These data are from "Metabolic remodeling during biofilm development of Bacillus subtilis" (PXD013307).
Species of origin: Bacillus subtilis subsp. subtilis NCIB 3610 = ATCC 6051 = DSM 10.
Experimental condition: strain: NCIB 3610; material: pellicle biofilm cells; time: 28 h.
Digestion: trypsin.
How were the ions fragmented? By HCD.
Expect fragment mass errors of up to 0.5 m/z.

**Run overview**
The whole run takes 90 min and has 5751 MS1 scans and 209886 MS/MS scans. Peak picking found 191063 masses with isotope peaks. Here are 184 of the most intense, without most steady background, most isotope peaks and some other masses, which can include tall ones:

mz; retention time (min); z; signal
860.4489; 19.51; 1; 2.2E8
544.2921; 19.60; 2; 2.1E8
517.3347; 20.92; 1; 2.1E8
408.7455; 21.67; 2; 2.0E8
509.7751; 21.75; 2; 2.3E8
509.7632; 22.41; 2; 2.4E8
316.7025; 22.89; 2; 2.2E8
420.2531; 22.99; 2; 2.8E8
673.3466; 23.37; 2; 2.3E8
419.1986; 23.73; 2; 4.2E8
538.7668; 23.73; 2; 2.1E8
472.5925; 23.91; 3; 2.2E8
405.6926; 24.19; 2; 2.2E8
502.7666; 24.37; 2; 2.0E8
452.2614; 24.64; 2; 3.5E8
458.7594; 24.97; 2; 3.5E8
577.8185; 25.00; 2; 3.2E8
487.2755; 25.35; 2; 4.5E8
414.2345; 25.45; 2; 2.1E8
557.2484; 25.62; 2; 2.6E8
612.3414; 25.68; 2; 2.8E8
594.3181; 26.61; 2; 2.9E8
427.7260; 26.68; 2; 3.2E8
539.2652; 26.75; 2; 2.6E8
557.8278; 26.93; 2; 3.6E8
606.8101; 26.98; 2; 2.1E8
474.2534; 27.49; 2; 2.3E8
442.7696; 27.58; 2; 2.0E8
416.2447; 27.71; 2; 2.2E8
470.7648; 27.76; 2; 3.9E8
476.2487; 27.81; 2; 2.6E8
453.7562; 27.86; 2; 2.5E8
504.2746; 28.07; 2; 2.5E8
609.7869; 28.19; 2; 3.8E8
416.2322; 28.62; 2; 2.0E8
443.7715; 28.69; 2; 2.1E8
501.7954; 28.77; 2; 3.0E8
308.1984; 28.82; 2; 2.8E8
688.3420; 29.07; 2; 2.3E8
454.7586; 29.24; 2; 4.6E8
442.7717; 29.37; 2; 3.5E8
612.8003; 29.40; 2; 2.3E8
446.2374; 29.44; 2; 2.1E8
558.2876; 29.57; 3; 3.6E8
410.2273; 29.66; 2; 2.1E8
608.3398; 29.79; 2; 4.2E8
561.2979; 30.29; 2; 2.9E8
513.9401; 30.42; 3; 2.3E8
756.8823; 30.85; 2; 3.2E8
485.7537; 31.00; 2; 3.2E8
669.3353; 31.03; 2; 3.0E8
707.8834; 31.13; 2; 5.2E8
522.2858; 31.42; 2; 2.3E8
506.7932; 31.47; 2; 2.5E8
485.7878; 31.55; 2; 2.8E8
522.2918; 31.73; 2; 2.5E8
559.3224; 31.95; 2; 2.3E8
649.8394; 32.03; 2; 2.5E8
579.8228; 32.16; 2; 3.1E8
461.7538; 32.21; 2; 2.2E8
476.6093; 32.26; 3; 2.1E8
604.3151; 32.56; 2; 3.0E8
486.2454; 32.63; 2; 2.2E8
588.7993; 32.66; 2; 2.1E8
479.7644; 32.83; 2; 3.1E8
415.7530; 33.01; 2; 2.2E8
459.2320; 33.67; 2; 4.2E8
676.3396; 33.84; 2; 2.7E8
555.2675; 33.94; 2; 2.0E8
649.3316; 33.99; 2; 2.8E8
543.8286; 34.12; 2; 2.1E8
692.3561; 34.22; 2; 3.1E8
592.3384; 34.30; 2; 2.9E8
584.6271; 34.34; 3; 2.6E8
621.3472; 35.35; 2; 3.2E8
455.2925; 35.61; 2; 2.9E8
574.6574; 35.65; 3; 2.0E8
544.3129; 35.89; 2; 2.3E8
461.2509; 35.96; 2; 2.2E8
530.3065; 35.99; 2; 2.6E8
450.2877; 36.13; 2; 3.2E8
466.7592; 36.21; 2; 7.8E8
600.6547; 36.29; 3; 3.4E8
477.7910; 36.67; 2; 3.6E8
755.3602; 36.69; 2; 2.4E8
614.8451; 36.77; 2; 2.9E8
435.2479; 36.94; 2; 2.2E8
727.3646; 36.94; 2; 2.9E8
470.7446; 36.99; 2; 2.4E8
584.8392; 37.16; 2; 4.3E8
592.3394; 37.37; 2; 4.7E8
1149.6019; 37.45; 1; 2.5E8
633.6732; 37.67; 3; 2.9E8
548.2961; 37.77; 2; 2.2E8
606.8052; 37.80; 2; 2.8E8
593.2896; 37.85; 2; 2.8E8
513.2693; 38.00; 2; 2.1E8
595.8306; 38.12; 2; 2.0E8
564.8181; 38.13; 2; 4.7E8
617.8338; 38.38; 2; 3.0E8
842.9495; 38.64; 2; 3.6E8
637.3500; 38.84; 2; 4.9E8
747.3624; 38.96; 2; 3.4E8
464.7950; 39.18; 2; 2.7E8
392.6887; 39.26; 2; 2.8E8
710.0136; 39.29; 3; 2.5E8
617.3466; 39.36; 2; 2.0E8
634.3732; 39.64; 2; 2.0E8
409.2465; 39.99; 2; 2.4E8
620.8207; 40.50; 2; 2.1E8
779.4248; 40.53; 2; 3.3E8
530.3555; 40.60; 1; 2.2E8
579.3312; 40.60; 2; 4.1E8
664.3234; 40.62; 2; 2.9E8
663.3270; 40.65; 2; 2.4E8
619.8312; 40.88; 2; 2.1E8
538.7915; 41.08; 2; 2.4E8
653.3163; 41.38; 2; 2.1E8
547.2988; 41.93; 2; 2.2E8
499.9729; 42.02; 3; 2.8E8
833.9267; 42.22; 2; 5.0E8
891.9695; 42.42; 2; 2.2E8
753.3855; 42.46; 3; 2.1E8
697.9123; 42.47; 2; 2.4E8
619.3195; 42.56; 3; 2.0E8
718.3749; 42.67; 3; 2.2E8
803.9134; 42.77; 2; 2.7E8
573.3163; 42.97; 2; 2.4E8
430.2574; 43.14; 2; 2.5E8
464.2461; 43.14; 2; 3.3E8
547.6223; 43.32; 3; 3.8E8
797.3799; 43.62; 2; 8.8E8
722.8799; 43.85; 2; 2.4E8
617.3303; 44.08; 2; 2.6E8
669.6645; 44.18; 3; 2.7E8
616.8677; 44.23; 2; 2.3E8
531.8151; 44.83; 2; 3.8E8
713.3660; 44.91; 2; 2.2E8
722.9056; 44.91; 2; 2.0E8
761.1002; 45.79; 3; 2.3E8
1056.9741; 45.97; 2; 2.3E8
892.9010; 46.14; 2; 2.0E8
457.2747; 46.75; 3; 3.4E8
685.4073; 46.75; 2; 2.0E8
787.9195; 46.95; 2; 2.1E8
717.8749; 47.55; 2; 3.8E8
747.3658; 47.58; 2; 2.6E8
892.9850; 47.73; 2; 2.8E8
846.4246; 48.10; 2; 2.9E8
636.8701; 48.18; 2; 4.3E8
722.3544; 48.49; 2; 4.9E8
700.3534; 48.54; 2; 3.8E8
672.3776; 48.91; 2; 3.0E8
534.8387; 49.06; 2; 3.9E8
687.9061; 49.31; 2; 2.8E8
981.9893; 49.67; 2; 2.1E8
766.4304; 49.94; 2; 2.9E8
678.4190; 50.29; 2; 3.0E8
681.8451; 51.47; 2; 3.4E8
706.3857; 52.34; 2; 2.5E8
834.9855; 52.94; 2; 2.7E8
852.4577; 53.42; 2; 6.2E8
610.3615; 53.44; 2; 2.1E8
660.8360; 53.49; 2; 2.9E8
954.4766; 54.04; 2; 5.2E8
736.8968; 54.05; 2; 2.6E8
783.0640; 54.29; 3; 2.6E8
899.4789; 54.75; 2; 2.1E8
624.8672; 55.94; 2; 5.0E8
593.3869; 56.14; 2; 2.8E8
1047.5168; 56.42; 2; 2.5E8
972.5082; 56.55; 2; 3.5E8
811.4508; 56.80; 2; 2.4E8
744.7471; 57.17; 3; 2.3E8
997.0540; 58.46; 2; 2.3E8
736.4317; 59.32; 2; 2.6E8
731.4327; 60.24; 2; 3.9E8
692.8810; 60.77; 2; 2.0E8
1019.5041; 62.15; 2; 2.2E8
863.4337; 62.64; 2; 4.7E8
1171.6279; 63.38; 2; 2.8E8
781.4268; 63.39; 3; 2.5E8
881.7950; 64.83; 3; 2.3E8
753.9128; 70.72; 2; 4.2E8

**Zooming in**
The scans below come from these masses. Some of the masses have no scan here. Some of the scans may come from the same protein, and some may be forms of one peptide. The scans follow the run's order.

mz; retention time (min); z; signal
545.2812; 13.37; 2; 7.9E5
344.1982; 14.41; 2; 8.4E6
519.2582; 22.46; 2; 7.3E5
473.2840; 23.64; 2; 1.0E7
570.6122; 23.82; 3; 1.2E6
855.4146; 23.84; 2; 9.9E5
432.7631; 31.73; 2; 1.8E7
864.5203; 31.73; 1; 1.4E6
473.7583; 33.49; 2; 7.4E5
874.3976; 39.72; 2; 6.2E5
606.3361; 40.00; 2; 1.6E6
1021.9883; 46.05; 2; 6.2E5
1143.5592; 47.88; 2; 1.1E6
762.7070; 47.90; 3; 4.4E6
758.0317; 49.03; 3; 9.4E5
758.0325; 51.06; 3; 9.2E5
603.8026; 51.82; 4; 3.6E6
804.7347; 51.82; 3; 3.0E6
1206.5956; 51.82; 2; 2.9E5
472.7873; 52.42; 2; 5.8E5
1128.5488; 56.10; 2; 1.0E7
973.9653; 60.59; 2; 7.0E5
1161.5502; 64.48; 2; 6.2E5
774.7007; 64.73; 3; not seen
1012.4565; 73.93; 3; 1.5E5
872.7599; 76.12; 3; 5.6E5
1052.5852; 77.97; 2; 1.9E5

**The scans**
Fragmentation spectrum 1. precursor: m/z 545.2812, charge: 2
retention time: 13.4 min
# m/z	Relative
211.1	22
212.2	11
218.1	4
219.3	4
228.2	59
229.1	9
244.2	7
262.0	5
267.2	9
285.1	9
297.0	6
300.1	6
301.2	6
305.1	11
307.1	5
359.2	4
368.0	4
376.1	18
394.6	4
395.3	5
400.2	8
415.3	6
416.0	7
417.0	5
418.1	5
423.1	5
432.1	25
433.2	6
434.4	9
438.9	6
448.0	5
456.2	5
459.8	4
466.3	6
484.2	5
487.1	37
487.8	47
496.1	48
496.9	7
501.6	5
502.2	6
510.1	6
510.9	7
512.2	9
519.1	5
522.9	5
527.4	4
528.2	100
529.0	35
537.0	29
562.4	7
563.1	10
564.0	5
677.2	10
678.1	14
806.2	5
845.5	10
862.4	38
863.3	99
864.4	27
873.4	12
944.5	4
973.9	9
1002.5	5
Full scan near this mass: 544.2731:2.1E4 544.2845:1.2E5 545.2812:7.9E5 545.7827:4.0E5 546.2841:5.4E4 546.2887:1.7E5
Peptide candidates:
1. VQGKDEQSAK (prob. 99%)
Source protein: 3-methyl-2-oxobutanoate hydroxymethyltransferase (panB, P52996)
Fragment ions: 211.1 b2-NH3, 218.1 y2, 228.2 b2, 267.2 b3-H2O, 285.1 b3, 305.1 y3, 395.3 b4-H2O, 432.1 y8^2, 433.2 y4, 496.1 y9^2, 510.1 b5-H2O, 528.2 b5, 529.0 b5 M+1, 537.0 precursor-NH3^2, 677.2 y6, 862.4 y8

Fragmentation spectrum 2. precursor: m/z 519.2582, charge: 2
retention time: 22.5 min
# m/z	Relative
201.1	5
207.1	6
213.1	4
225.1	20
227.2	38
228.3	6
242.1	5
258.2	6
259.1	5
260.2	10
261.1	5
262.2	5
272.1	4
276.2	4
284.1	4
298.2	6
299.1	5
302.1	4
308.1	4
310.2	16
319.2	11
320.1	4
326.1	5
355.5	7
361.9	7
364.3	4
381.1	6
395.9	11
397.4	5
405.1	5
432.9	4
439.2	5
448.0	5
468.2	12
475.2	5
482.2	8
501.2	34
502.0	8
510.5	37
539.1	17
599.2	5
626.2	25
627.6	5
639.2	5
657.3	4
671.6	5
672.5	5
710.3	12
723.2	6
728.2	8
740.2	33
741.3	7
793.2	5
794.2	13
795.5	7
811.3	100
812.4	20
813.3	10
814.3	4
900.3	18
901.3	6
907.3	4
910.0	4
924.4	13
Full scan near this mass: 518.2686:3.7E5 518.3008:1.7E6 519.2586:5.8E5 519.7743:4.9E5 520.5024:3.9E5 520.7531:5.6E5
Peptide candidates:
1. HSTLMSAYK (prob. 99%)
Source protein: Stress response UPF0229 protein YhbH (yhbH, P45742)
Fragment ions: 207.1 b2-H2O, 225.1 b2, 298.2 a3, 308.1 b3-H2O, 310.2 y2, 326.1 b3, 381.1 y3, 439.2 b4, 468.2 y4, 510.5 precursor-H2O^2, 599.2 y5, 639.2 b6-H2O, 657.3 b6, 710.3 b7-H2O, 728.2 b7, 900.3 y8, 901.3 y8 M+1

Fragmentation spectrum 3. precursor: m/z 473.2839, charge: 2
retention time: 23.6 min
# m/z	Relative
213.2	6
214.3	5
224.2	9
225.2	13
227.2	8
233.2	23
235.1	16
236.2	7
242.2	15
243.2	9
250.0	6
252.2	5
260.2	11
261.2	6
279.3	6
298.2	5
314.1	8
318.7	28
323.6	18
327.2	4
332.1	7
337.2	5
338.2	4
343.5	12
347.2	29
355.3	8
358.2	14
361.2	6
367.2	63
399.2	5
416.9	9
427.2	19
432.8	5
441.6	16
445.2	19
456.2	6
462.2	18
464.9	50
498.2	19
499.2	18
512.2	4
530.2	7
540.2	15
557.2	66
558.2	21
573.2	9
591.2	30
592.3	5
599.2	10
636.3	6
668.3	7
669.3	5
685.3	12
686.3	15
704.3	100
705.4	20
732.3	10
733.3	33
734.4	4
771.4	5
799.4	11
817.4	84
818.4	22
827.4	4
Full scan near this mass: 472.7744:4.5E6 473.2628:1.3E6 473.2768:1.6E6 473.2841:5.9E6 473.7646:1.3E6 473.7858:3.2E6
Peptide candidates:
1. KLIEDSIK (prob. 99%)
Source protein: 3-methyl-2-oxobutanoate hydroxymethyltransferase (panB, P52996)
Fragment ions: 224.2 b2-H2O, 225.2 b2-NH3, 242.2 b2, 260.2 y2, 327.2 a3, 337.2 b3-H2O, 347.2 y3, 355.3 b3, 445.2 y4-NH3, 462.2 y4, 591.2 y5, 592.3 y5 M+1, 599.2 b5, 668.3 b6-H2O, 686.3 b6, 704.3 y6, 705.4 y6 M+1, 771.4 a7, 799.4 b7, 817.4 y7, 818.4 y7 M+1

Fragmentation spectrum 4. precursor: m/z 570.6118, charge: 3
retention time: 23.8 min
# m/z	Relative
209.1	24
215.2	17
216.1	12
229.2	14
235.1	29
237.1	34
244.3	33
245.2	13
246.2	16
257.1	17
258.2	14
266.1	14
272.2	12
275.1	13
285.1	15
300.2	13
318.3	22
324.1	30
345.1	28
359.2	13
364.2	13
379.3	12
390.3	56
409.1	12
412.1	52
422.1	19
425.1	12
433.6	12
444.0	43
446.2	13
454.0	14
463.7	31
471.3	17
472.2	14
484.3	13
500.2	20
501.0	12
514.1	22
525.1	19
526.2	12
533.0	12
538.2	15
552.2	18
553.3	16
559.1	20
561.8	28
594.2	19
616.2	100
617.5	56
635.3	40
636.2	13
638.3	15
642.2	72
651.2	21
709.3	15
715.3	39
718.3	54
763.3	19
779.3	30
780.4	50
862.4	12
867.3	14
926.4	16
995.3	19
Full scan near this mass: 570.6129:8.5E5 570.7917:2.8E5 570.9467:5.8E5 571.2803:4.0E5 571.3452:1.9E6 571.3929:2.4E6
Peptide candidates:
1. HVGQGDGESQVGDVVAR (prob. 99%)
Source protein: Stress response UPF0229 protein YhbH (yhbH, P45742)
Fragment ions: 209.1 a2, 237.1 b2, 246.2 y2, 266.1 a3, 345.1 y3, 422.1 b4 or y8^2, 444.0 y4, 559.1 y5 or y11^2, 594.2 b6, 616.2 y6, 651.2 b7, 715.3 y7, 780.4 b8, 867.3 b9, 995.3 b10

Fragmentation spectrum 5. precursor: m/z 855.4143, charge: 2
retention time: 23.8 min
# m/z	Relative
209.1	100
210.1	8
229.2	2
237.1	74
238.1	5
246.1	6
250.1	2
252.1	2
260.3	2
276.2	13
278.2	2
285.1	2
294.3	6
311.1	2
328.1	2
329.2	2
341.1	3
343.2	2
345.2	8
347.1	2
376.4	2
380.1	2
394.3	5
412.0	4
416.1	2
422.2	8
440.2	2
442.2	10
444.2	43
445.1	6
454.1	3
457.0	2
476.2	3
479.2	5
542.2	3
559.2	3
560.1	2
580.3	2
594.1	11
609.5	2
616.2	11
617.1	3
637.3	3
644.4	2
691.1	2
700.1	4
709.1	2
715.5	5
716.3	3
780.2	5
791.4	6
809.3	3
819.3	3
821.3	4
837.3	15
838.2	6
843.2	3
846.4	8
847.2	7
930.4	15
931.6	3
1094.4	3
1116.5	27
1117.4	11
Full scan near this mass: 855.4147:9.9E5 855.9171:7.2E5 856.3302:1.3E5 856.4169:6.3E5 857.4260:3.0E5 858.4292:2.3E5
Same neutral mass as scan 4, at another charge and at about the same time. The peaks in common include scan 4's b2, b6, b8, y2, y3, y4, y6 and y7.
Peptide candidates:
1. HVGQGDGESQVGDVVAR (prob. 99%)
Source protein: Stress response UPF0229 protein YhbH (yhbH, P45742)
Fragment ions: 209.1 a2, 229.2 y2-NH3, 237.1 b2, 246.1 y2, 276.2 b3-H2O, 328.1 y3-NH3, 345.2 y3, 394.3 a4, 444.2 y4, 445.1 y4 M+1, 479.2 b5, 542.2 y5-NH3, 559.2 y5, 594.1 b6, 616.2 y6, 617.1 y6 M+1, 715.5 y7, 780.2 b8, 846.4 precursor-H2O^2, 930.4 y9, 1094.4 b11, 1116.5 y11, 1117.4 y11 M+1

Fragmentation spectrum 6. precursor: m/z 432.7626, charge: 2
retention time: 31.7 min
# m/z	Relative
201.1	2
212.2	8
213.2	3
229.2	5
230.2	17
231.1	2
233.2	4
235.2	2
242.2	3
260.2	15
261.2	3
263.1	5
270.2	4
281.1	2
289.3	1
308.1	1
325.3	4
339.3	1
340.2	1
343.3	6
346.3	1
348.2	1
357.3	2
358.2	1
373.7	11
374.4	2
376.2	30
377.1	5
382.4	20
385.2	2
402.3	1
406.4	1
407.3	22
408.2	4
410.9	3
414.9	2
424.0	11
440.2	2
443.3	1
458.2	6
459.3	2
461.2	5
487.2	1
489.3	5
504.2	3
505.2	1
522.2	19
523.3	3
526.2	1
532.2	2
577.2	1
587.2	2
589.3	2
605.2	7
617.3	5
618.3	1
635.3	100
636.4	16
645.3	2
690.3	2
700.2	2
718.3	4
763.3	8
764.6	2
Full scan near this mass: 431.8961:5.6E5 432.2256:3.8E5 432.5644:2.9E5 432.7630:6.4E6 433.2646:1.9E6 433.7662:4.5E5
Peptide candidates:
1. TKLDFLK (prob. 99%)
Source protein: 3-methyl-2-oxobutanoate hydroxymethyltransferase (panB, P52996)
Fragment ions: 212.2 b2-H2O, 230.2 b2, 242.2 y2-H2O, 260.2 y2, 325.3 b3-H2O, 343.3 b3, 382.4 y6^2, 407.3 y3, 408.2 y3 M+1, 424.0 precursor-H2O^2, 458.2 b4, 459.3 b4 M+1, 504.2 y4-H2O, 522.2 y4, 523.3 y4 M+1, 605.2 b5, 617.3 y5-H2O, 635.3 y5, 636.4 y5 M+1, 718.3 b6, 763.3 y6

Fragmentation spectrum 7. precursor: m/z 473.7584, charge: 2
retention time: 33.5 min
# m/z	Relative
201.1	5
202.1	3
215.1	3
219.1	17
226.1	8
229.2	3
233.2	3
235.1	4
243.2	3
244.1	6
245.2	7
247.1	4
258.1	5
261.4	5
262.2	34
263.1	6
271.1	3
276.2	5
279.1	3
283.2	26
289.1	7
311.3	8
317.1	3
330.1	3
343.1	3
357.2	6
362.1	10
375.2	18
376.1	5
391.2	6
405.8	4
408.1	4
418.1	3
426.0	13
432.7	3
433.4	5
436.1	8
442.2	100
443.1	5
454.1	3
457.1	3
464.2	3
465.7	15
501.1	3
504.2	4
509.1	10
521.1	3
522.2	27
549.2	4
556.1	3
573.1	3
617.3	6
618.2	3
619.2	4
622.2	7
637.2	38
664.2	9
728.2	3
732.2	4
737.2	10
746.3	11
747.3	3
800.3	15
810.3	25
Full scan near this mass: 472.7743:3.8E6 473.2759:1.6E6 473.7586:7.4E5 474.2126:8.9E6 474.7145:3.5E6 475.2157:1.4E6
Peptide candidates:
1. SLELIDEK (prob. 90%)
Source protein: Stress response UPF0229 protein YhbH (yhbH, P45742)
Fragment ions: 201.1 b2, 258.1 y2-H2O, 276.2 y2, 330.1 b3, 391.2 y3, 504.2 y4, 556.1 b5, 617.3 y5, 728.2 y6-H2O, 746.3 y6, 747.3 y6 M+1, 800.3 b7

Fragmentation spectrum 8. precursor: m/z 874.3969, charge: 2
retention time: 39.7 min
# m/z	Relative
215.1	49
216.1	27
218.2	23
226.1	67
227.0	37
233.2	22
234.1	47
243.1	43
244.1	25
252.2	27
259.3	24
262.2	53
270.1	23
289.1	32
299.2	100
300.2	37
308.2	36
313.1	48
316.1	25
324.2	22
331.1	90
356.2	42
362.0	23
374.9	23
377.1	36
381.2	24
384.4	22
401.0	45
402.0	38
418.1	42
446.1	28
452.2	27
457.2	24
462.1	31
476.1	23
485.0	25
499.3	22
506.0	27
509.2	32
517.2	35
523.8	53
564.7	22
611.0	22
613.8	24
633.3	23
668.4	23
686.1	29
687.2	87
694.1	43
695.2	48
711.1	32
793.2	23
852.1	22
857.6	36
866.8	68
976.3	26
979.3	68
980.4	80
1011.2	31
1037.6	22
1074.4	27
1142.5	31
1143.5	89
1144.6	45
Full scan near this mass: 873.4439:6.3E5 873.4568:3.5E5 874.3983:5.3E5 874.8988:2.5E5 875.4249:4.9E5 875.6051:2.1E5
Peptide candidates:
1. ANLFC(+57.02)YGEVNQYNR (prob. 90%)
Source protein: Stress response UPF0229 protein YhbH (yhbH, P45742)
Fragment ions: 289.1 y2, 299.2 b3, 446.1 b4, 452.2 y3, 694.1 y5, 793.2 y6, 979.3 y8, 1142.5 y9

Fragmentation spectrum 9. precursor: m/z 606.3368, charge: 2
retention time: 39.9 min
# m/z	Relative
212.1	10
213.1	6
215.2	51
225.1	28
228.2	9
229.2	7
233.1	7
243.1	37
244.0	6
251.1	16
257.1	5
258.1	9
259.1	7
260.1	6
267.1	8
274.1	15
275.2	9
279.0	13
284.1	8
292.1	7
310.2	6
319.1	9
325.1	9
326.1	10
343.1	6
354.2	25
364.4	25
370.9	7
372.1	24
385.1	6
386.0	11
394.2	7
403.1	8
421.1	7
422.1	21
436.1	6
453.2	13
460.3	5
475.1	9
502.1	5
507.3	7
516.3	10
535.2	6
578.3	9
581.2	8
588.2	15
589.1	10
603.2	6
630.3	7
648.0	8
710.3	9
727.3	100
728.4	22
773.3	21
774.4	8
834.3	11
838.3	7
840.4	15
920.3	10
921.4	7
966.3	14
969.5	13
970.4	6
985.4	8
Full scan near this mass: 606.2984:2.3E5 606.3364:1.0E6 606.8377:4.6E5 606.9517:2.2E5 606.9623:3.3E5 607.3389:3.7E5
Peptide candidates:
1. ELELPNLQQK (prob. 99%)
Source protein: Stress response UPF0229 protein YhbH (yhbH, P45742)
Fragment ions: 215.2 a2, 225.1 b2-H2O, 243.1 b2, 257.1 y2-H2O, 258.1 y2-NH3, 275.2 y2, 354.2 b3-H2O, 364.4 y6^2, 372.1 b3, 385.1 y3-H2O, 403.1 y3, 516.3 y4, 630.3 y5, 727.3 y6, 728.4 y6 M+1, 840.4 y7, 969.5 y8, 970.4 y8 M+1

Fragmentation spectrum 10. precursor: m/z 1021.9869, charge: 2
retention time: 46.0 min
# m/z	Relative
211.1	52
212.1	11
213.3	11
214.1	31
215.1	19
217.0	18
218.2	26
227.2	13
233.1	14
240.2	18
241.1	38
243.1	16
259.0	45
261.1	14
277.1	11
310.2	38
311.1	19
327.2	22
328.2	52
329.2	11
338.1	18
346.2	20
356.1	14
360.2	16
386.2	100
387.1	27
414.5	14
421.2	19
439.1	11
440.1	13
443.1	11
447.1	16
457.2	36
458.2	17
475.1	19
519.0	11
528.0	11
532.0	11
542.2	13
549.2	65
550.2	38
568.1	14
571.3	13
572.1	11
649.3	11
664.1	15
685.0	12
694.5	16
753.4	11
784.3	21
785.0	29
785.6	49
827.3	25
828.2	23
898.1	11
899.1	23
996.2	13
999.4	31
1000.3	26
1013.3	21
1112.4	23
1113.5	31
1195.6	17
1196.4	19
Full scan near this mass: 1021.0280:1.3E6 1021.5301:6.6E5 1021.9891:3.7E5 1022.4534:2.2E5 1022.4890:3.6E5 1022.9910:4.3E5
Peptide candidates:
1. ESEEPIVM(+15.99)LTAYDYPAAK (prob. 99%)
Source protein: 3-methyl-2-oxobutanoate hydroxymethyltransferase (panB, P52996)
Fragment ions: 217.0 b2, 218.2 y2, 386.2 y4, 387.1 y4 M+1, 447.1 a4, 475.1 b4, 549.2 y5, 664.1 y6, 784.3 b7, 785.0 y14^2, 827.3 y7, 999.4 y9, 1112.4 y10

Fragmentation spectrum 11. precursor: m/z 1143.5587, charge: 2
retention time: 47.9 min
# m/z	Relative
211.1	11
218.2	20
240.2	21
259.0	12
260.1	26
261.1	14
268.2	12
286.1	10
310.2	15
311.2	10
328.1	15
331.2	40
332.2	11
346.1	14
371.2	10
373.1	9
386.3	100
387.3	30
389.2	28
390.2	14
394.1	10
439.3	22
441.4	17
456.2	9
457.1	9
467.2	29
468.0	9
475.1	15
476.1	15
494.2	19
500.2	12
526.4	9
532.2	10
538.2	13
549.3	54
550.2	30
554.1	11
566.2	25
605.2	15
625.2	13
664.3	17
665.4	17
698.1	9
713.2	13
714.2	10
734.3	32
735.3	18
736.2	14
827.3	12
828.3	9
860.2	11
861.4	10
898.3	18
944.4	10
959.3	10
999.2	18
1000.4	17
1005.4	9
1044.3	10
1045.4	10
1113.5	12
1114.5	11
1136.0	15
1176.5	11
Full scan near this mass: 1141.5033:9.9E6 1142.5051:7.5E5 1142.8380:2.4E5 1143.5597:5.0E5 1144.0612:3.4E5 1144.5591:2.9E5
Compared with scan 10, this peptide measures about 243.14 Da heavier. The peaks in common include that scan's y2, y4, y5, y6 and y7.
Peptide candidates:
1. MKESEEPIVMLTAYDYPAAK (prob. 99%)
Source protein: 3-methyl-2-oxobutanoate hydroxymethyltransferase (panB, P52996)
Fragment ions: 218.2 y2, 260.1 b2, 371.2 b3-H2O, 386.3 y4, 387.3 y4 M+1, 389.2 b3, 476.1 b4, 532.2 y5-NH3, 549.3 y5, 605.2 b5, 664.3 y6, 734.3 b6, 735.3 b6 M+1, 827.3 y7, 898.3 y8, 944.4 b8

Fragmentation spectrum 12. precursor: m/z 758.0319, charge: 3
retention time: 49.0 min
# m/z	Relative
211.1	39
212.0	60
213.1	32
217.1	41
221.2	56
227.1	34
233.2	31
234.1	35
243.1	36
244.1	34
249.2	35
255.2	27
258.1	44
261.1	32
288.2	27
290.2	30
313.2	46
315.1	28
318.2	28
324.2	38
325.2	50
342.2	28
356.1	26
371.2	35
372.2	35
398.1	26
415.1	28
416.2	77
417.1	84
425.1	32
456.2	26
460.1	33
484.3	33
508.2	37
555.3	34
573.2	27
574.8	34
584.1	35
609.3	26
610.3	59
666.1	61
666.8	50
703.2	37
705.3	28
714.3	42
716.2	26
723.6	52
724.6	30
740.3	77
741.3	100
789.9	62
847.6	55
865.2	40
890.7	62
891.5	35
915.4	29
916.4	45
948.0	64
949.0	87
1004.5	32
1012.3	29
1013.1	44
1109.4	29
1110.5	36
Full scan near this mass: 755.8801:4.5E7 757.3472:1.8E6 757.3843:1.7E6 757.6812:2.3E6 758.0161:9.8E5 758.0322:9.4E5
Peptide candidates:
1. GAPNTFIVTDM(+15.99)PFMSYHLSK (prob. 90%)
Source protein: 3-methyl-2-oxobutanoate hydroxymethyltransferase (panB, P52996)
Fragment ions: 234.1 y2, 484.3 y4, 573.2 b11-H2O^2, 716.2 y6-H2O, 865.2 y7, 916.4 y15^2, 1012.3 y8, 1109.4 y9

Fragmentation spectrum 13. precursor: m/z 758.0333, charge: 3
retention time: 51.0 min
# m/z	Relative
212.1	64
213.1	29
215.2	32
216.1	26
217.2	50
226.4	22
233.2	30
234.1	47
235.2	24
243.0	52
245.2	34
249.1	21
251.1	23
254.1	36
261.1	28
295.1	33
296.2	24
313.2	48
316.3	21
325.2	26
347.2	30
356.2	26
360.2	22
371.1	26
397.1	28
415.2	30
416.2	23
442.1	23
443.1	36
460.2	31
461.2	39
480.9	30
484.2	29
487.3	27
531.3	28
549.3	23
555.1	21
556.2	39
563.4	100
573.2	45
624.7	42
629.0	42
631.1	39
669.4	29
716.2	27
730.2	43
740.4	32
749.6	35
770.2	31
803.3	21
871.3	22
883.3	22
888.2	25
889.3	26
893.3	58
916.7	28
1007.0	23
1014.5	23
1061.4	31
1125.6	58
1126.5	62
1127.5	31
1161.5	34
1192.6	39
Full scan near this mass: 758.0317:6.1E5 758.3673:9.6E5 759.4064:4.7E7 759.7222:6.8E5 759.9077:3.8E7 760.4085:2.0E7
The same precursor as scan 12, but 2 min later. A modification may sit on another residue here, which would move the fragments between the two sites. The peaks in common include that scan's y2, y4 and y15^2.
Peptide candidates:
1. GAPNTFIVTDMPFM(+15.99)SYHLSK (prob. 85%)
2. other (prob. 15%)
Source protein: 3-methyl-2-oxobutanoate hydroxymethyltransferase (panB, P52996)
Fragment ions: 234.1 y2, 347.2 y3, 484.2 y4, 563.4 y9^2, 629.0 y10^2, 770.2 b14^2, 883.3 b9-H2O, 916.7 y15^2, 1125.6 y9

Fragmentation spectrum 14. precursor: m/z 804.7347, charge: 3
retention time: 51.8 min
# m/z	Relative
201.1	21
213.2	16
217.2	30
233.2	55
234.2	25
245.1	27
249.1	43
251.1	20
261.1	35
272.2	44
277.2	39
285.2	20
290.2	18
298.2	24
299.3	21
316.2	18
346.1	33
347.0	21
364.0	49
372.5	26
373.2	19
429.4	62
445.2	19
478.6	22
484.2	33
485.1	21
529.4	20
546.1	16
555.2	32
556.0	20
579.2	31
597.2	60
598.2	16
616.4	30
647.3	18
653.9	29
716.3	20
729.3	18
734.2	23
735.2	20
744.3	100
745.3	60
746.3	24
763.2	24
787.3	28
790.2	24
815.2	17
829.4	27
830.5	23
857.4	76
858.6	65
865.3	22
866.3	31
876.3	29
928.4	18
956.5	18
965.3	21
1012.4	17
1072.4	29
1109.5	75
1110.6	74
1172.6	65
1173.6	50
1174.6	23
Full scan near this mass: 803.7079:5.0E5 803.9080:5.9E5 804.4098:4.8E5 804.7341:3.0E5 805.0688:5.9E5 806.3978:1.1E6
Compared with scan 12, this peptide measures about 140.11 Da heavier. Recurring here: that scan's y4, y7, y8 and y9.
Peptide candidates:
1. RGAPNTFIVTDMPFMSYHLSK (prob. 99%)
Source protein: 3-methyl-2-oxobutanoate hydroxymethyltransferase (panB, P52996)
Fragment ions: 285.2 b3, 372.5 b7^2, 429.4 b8^2, 478.6 b9^2, 484.2 y4, 529.4 b10^2, 555.2 y9^2, 579.2 b6-H2O, 597.2 b6, 598.2 b6 M+1, 647.3 y5, 729.3 y12^2, 734.2 y6, 744.3 b7, 745.3 b7 M+1, 829.4 a8, 857.4 b8, 865.3 y7, 928.4 a9, 956.5 b9, 1012.4 y8, 1109.5 y9, 1172.6 b11, 1173.6 b11 M+1

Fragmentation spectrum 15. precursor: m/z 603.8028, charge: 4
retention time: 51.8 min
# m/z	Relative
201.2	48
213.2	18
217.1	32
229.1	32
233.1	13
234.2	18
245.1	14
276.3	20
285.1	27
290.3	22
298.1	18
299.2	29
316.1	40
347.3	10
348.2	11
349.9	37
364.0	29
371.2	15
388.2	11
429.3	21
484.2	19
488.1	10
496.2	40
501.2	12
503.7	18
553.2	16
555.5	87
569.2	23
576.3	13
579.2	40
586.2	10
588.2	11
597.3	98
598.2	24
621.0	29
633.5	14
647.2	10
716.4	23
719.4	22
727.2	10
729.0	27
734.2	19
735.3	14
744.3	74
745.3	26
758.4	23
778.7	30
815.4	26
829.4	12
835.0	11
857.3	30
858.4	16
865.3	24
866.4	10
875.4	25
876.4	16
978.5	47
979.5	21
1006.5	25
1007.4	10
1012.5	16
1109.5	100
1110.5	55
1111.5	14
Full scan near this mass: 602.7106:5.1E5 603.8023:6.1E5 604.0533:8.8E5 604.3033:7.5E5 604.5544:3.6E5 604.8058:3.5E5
The same neutral mass as scan 14, in a different charge state and at about the same time. Recurring here: scan 14's y4, y5, y6, y7, y8, y9, y9^2 and y12^2.
Peptide candidates:
1. RGAPNTFIVTDMPFMSYHLSK (prob. 99%)
Source protein: 3-methyl-2-oxobutanoate hydroxymethyltransferase (panB, P52996)
Fragment ions: 217.1 y2-NH3, 234.2 y2, 285.1 b3, 299.2 b6^2, 347.3 y3, 429.3 b8^2, 484.2 y4, 496.2 b5, 555.5 y9^2, 579.2 b6-H2O, 597.3 b6, 598.2 b6 M+1, 621.0 y10^2, 647.2 y5, 716.4 y6-H2O or a7, 729.0 y12^2, 734.2 y6, 744.3 b7, 745.3 b7 M+1, 778.7 y13^2, 829.4 a8, 835.0 y14^2, 857.3 b8, 858.4 b8 M+1, 865.3 y7, 866.4 y7 M+1, 1012.5 y8, 1109.5 y9, 1110.5 y9 M+1

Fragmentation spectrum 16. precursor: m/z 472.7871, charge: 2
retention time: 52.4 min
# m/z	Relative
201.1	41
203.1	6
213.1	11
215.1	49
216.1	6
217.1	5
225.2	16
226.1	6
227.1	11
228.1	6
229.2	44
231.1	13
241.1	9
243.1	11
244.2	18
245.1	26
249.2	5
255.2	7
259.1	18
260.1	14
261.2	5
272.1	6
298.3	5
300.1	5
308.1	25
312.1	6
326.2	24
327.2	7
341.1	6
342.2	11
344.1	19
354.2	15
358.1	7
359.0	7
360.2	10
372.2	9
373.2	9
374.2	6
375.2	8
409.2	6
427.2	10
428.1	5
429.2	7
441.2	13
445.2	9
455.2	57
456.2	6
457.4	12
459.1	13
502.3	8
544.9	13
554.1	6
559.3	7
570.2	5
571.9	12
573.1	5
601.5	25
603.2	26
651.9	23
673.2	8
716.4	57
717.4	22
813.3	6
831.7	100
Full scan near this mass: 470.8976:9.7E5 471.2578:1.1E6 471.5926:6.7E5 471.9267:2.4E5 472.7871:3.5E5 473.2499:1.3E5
Peptide candidates:
1. IDLTELLK (prob. 99%)
Source protein: Probable 3'-5' exonuclease KapD (kapD, O05231)
Fragment ions: 201.1 a2, 229.2 b2, 342.2 b3, 502.3 y4, 554.1 b5-H2O, 603.2 y5, 716.4 y6, 717.4 y6 M+1, 831.7 y7

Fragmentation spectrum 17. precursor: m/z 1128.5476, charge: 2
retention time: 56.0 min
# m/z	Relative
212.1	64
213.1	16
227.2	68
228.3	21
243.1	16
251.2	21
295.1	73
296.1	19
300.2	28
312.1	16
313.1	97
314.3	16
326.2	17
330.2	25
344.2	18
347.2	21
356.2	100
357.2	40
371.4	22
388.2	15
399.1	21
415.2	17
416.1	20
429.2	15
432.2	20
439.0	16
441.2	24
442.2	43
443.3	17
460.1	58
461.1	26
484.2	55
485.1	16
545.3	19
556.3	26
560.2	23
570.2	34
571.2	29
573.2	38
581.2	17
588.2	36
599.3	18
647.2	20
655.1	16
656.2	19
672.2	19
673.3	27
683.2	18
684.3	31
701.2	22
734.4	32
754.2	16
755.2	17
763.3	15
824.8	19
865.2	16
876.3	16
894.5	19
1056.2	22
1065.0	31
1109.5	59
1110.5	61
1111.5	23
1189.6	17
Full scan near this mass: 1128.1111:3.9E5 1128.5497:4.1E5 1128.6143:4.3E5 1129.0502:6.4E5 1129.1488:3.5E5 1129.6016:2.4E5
Relative to scan 12, this peptide measures about 15.99 Da lighter. Shared peaks include that scan's y4, y7 and y9.
Peptide candidates:
1. GAPNTFIVTDMPFMSYHLSK (prob. 99%)
Source protein: 3-methyl-2-oxobutanoate hydroxymethyltransferase (panB, P52996)
Fragment ions: 312.1 a4, 330.2 y3-NH3, 347.2 y3, 441.2 b5, 484.2 y4, 485.1 y4 M+1, 560.2 a6, 570.2 b6-H2O, 588.2 b6, 647.2 y5, 673.3 a7, 683.2 b7-H2O, 684.3 b7-NH3, 701.2 b7, 734.4 y6, 865.2 y7, 1065.0 y18^2, 1109.5 y9

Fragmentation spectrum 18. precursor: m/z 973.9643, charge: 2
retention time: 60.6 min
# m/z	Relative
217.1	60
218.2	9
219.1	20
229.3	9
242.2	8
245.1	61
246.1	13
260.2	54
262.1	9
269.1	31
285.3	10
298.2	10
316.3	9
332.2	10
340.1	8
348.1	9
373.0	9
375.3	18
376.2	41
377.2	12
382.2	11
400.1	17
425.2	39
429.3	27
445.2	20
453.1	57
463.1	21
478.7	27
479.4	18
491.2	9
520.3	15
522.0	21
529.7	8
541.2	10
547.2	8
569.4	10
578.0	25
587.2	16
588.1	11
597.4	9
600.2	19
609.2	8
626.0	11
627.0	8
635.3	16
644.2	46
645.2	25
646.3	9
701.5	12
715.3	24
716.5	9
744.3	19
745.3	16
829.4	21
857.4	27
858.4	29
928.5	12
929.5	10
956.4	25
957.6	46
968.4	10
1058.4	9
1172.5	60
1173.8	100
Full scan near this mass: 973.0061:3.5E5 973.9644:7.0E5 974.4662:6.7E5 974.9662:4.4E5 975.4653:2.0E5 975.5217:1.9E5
Compared with scan 15, this peptide measures about 465.27 Da lighter. Shared peaks include scan 15's b7 and b8. Shifted by that mass: scan 15's y6 to 269.1 (y2 here), y7 to 400.1 (y3 here), y8 to 547.2 (y4 here), y9 to 644.2 (y5 here).
Peptide candidates:
1. RGAPNTFIVTDMPFMSY (prob. 99%)
Source protein: 3-methyl-2-oxobutanoate hydroxymethyltransferase (panB, P52996)
Fragment ions: 269.1 y2, 382.2 b4, 400.1 y3, 547.2 y4, 644.2 y5, 645.2 y5 M+1, 744.3 b7, 857.4 b8, 928.5 a9, 956.4 b9, 1172.5 b11

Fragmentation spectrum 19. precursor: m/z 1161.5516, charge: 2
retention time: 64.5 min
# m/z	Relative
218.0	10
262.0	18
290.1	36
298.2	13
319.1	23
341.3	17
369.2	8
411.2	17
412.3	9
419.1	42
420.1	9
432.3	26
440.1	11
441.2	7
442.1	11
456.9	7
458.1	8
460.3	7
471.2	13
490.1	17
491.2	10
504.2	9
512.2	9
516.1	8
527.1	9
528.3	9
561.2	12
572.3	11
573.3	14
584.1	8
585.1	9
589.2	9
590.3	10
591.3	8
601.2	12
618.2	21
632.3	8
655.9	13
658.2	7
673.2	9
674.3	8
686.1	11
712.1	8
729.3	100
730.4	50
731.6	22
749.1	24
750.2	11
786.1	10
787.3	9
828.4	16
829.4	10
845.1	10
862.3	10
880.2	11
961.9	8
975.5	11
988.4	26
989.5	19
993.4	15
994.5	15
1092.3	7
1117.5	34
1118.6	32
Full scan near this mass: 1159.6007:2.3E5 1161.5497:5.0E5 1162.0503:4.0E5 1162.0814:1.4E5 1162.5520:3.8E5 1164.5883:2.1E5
Peptide candidates:
1. C(+57.02)EEAGAMMLVLEC(+57.02)VPAELTAK (prob. 99%)
Source protein: 3-methyl-2-oxobutanoate hydroxymethyltransferase (panB, P52996)
Fragment ions: 218.0 y2, 262.0 a2, 290.1 b2, 319.1 y3, 419.1 b3, 420.1 b3 M+1, 432.3 y4, 490.1 b4, 561.2 y5, 590.3 a6, 618.2 b6, 632.3 y6, 729.3 y7, 730.4 y7 M+1, 749.1 b7, 750.2 b7 M+1, 828.4 y8, 829.4 y8 M+1, 862.3 b8-H2O, 880.2 b8, 988.4 y9, 989.5 y9 M+1, 993.4 b9, 1092.3 b10, 1117.5 y10

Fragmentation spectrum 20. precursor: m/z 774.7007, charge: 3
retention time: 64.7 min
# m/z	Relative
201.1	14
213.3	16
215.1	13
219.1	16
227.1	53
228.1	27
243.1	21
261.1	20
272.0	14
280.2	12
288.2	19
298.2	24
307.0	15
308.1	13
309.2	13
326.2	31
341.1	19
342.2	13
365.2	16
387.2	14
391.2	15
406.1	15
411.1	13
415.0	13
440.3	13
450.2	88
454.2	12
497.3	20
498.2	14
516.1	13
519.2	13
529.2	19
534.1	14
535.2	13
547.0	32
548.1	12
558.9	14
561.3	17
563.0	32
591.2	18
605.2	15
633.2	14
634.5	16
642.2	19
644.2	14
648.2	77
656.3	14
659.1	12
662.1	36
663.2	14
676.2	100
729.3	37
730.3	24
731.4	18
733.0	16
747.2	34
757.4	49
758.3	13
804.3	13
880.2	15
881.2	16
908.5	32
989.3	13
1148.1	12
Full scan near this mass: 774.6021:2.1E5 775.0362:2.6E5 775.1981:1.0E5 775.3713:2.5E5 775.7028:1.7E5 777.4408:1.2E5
The same neutral mass as scan 19, in a different charge state and at about the same time. Recurring here: scan 19's b8, y5 and y7.
Peptide candidates:
1. C(+57.02)EEAGAMMLVLEC(+57.02)VPAELTAK (prob. 90%)
Source protein: 3-methyl-2-oxobutanoate hydroxymethyltransferase (panB, P52996)
Fragment ions: 272.0 b2-H2O, 365.2 y7^2, 547.0 b5 or b10^2, 561.3 y5, 729.3 y7, 880.2 b8, 881.2 b16^2

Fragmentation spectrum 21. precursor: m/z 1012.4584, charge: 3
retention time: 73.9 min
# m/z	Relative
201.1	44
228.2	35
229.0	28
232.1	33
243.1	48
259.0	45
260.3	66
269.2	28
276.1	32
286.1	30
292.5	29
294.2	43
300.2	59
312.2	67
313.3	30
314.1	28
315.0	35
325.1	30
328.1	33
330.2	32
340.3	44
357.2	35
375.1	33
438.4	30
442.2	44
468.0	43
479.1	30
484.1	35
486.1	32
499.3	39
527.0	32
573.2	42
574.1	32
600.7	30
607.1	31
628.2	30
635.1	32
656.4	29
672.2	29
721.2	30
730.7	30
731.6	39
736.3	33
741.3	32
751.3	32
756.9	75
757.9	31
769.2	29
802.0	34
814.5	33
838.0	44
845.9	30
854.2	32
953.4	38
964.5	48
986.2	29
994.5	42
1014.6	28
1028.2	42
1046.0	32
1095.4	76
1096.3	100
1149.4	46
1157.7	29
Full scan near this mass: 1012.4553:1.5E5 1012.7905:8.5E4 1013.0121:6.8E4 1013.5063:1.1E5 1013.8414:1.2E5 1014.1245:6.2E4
Peptide candidates:
1. GQGAGDQAGEDYYEAEVSLMDLEEALFK (prob. 90%)
Source protein: Stress response UPF0229 protein YhbH (yhbH, P45742)
Fragment ions: 243.1 b3, 286.1 a4, 294.2 y2, 721.2 b14^2, 736.3 y6, 756.9 b15^2, 964.5 y8, 1149.4 b12

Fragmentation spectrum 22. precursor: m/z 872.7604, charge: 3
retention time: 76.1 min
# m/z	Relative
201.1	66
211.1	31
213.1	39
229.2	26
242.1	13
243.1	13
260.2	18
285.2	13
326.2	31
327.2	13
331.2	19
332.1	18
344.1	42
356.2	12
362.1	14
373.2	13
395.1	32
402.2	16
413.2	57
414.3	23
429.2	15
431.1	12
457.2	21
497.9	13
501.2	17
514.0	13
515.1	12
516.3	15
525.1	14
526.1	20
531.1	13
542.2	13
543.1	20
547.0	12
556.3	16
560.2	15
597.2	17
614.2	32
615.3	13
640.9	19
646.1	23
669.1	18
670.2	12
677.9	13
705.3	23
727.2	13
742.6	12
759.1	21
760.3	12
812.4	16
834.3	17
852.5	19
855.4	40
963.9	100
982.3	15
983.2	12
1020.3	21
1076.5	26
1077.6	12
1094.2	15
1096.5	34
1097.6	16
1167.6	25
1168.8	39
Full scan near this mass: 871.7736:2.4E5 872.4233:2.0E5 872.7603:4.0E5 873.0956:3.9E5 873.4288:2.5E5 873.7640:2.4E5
Peptide candidates:
1. EVDSFIDDMANVLANGLNTALHEK (prob. 99%)
Source protein: Germination protease (gpr, P22322)
Fragment ions: 201.1 a2, 211.1 b2-H2O, 229.2 b2, 326.2 b3-H2O, 344.1 b3, 395.1 y3-H2O, 413.2 y3, 431.1 b4, 560.2 b5-H2O, 597.2 y5, 640.9 y12^2, 669.1 b12^2, 812.4 y7, 963.9 y18^2, 1020.3 y19^2, 1096.5 y10, 1097.6 y10 M+1, 1167.6 y11

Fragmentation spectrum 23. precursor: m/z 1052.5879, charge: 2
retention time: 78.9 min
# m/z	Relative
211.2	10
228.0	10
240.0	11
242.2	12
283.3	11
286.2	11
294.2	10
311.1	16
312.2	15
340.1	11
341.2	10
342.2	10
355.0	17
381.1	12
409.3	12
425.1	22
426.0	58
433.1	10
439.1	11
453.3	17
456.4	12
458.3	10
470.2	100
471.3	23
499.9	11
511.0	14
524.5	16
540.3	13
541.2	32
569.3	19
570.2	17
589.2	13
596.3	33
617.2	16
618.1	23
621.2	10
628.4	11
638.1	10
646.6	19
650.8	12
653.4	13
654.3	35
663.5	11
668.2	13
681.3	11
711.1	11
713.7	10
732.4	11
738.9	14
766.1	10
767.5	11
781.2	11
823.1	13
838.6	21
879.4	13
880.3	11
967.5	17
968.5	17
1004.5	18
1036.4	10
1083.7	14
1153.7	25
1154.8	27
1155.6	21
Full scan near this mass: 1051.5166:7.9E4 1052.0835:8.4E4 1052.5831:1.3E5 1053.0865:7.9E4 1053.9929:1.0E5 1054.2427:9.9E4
Peptide candidates: no peptide assigned

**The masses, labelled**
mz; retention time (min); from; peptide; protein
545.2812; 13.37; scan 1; VQGKDEQSAK; panB
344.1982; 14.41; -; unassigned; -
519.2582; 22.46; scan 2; HSTLMSAYK; yhbH
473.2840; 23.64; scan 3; KLIEDSIK; panB
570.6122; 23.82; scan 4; HVGQGDGESQVGDVVAR; yhbH
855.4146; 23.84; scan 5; HVGQGDGESQVGDVVAR; yhbH
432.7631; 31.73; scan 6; TKLDFLK; panB
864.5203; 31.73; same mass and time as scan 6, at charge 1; TKLDFLK; panB
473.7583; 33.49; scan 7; SLELIDEK; yhbH
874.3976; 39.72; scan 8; ANLFC(+57.02)YGEVNQYNR; yhbH
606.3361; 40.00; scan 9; ELELPNLQQK; yhbH
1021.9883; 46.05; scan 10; ESEEPIVM(+15.99)LTAYDYPAAK; panB
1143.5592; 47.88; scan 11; MKESEEPIVMLTAYDYPAAK; panB
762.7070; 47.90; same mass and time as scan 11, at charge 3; MKESEEPIVMLTAYDYPAAK; panB
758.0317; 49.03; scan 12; GAPNTFIVTDM(+15.99)PFMSYHLSK; panB
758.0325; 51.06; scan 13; GAPNTFIVTDMPFM(+15.99)SYHLSK; panB
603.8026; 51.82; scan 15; RGAPNTFIVTDMPFMSYHLSK; panB
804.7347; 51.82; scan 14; RGAPNTFIVTDMPFMSYHLSK; panB
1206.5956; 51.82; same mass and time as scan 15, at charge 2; RGAPNTFIVTDMPFMSYHLSK; panB
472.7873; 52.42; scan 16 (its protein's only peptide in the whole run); IDLTELLK; kapD (rests on one peptide)
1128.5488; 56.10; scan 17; GAPNTFIVTDMPFMSYHLSK; panB
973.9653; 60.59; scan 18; RGAPNTFIVTDMPFMSY; panB
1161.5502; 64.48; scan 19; C(+57.02)EEAGAMMLVLEC(+57.02)VPAELTAK; panB
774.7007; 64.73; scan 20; C(+57.02)EEAGAMMLVLEC(+57.02)VPAELTAK; panB
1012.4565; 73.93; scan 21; GQGAGDQAGEDYYEAEVSLMDLEEALFK; yhbH
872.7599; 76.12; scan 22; EVDSFIDDMANVLANGLNTALHEK; gpr
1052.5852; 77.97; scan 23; unassigned; -

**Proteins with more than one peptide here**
- Scans 1, 3, 6, 10, 11, 12, 13, 14, 15, 17, 18, 19 and 20: 9 peptides of 3-methyl-2-oxobutanoate hydroxymethyltransferase (panB, P52996). These scans cover residues 3-29, 72-92 and 152-190 of its 277 residues.
- Scans 2, 4, 5, 7, 8, 9 and 21: 6 peptides of Stress response UPF0229 protein YhbH (yhbH, P45742). These scans cover residues 80-96, 108-145, 288-295 and 332-354 of its 392 residues.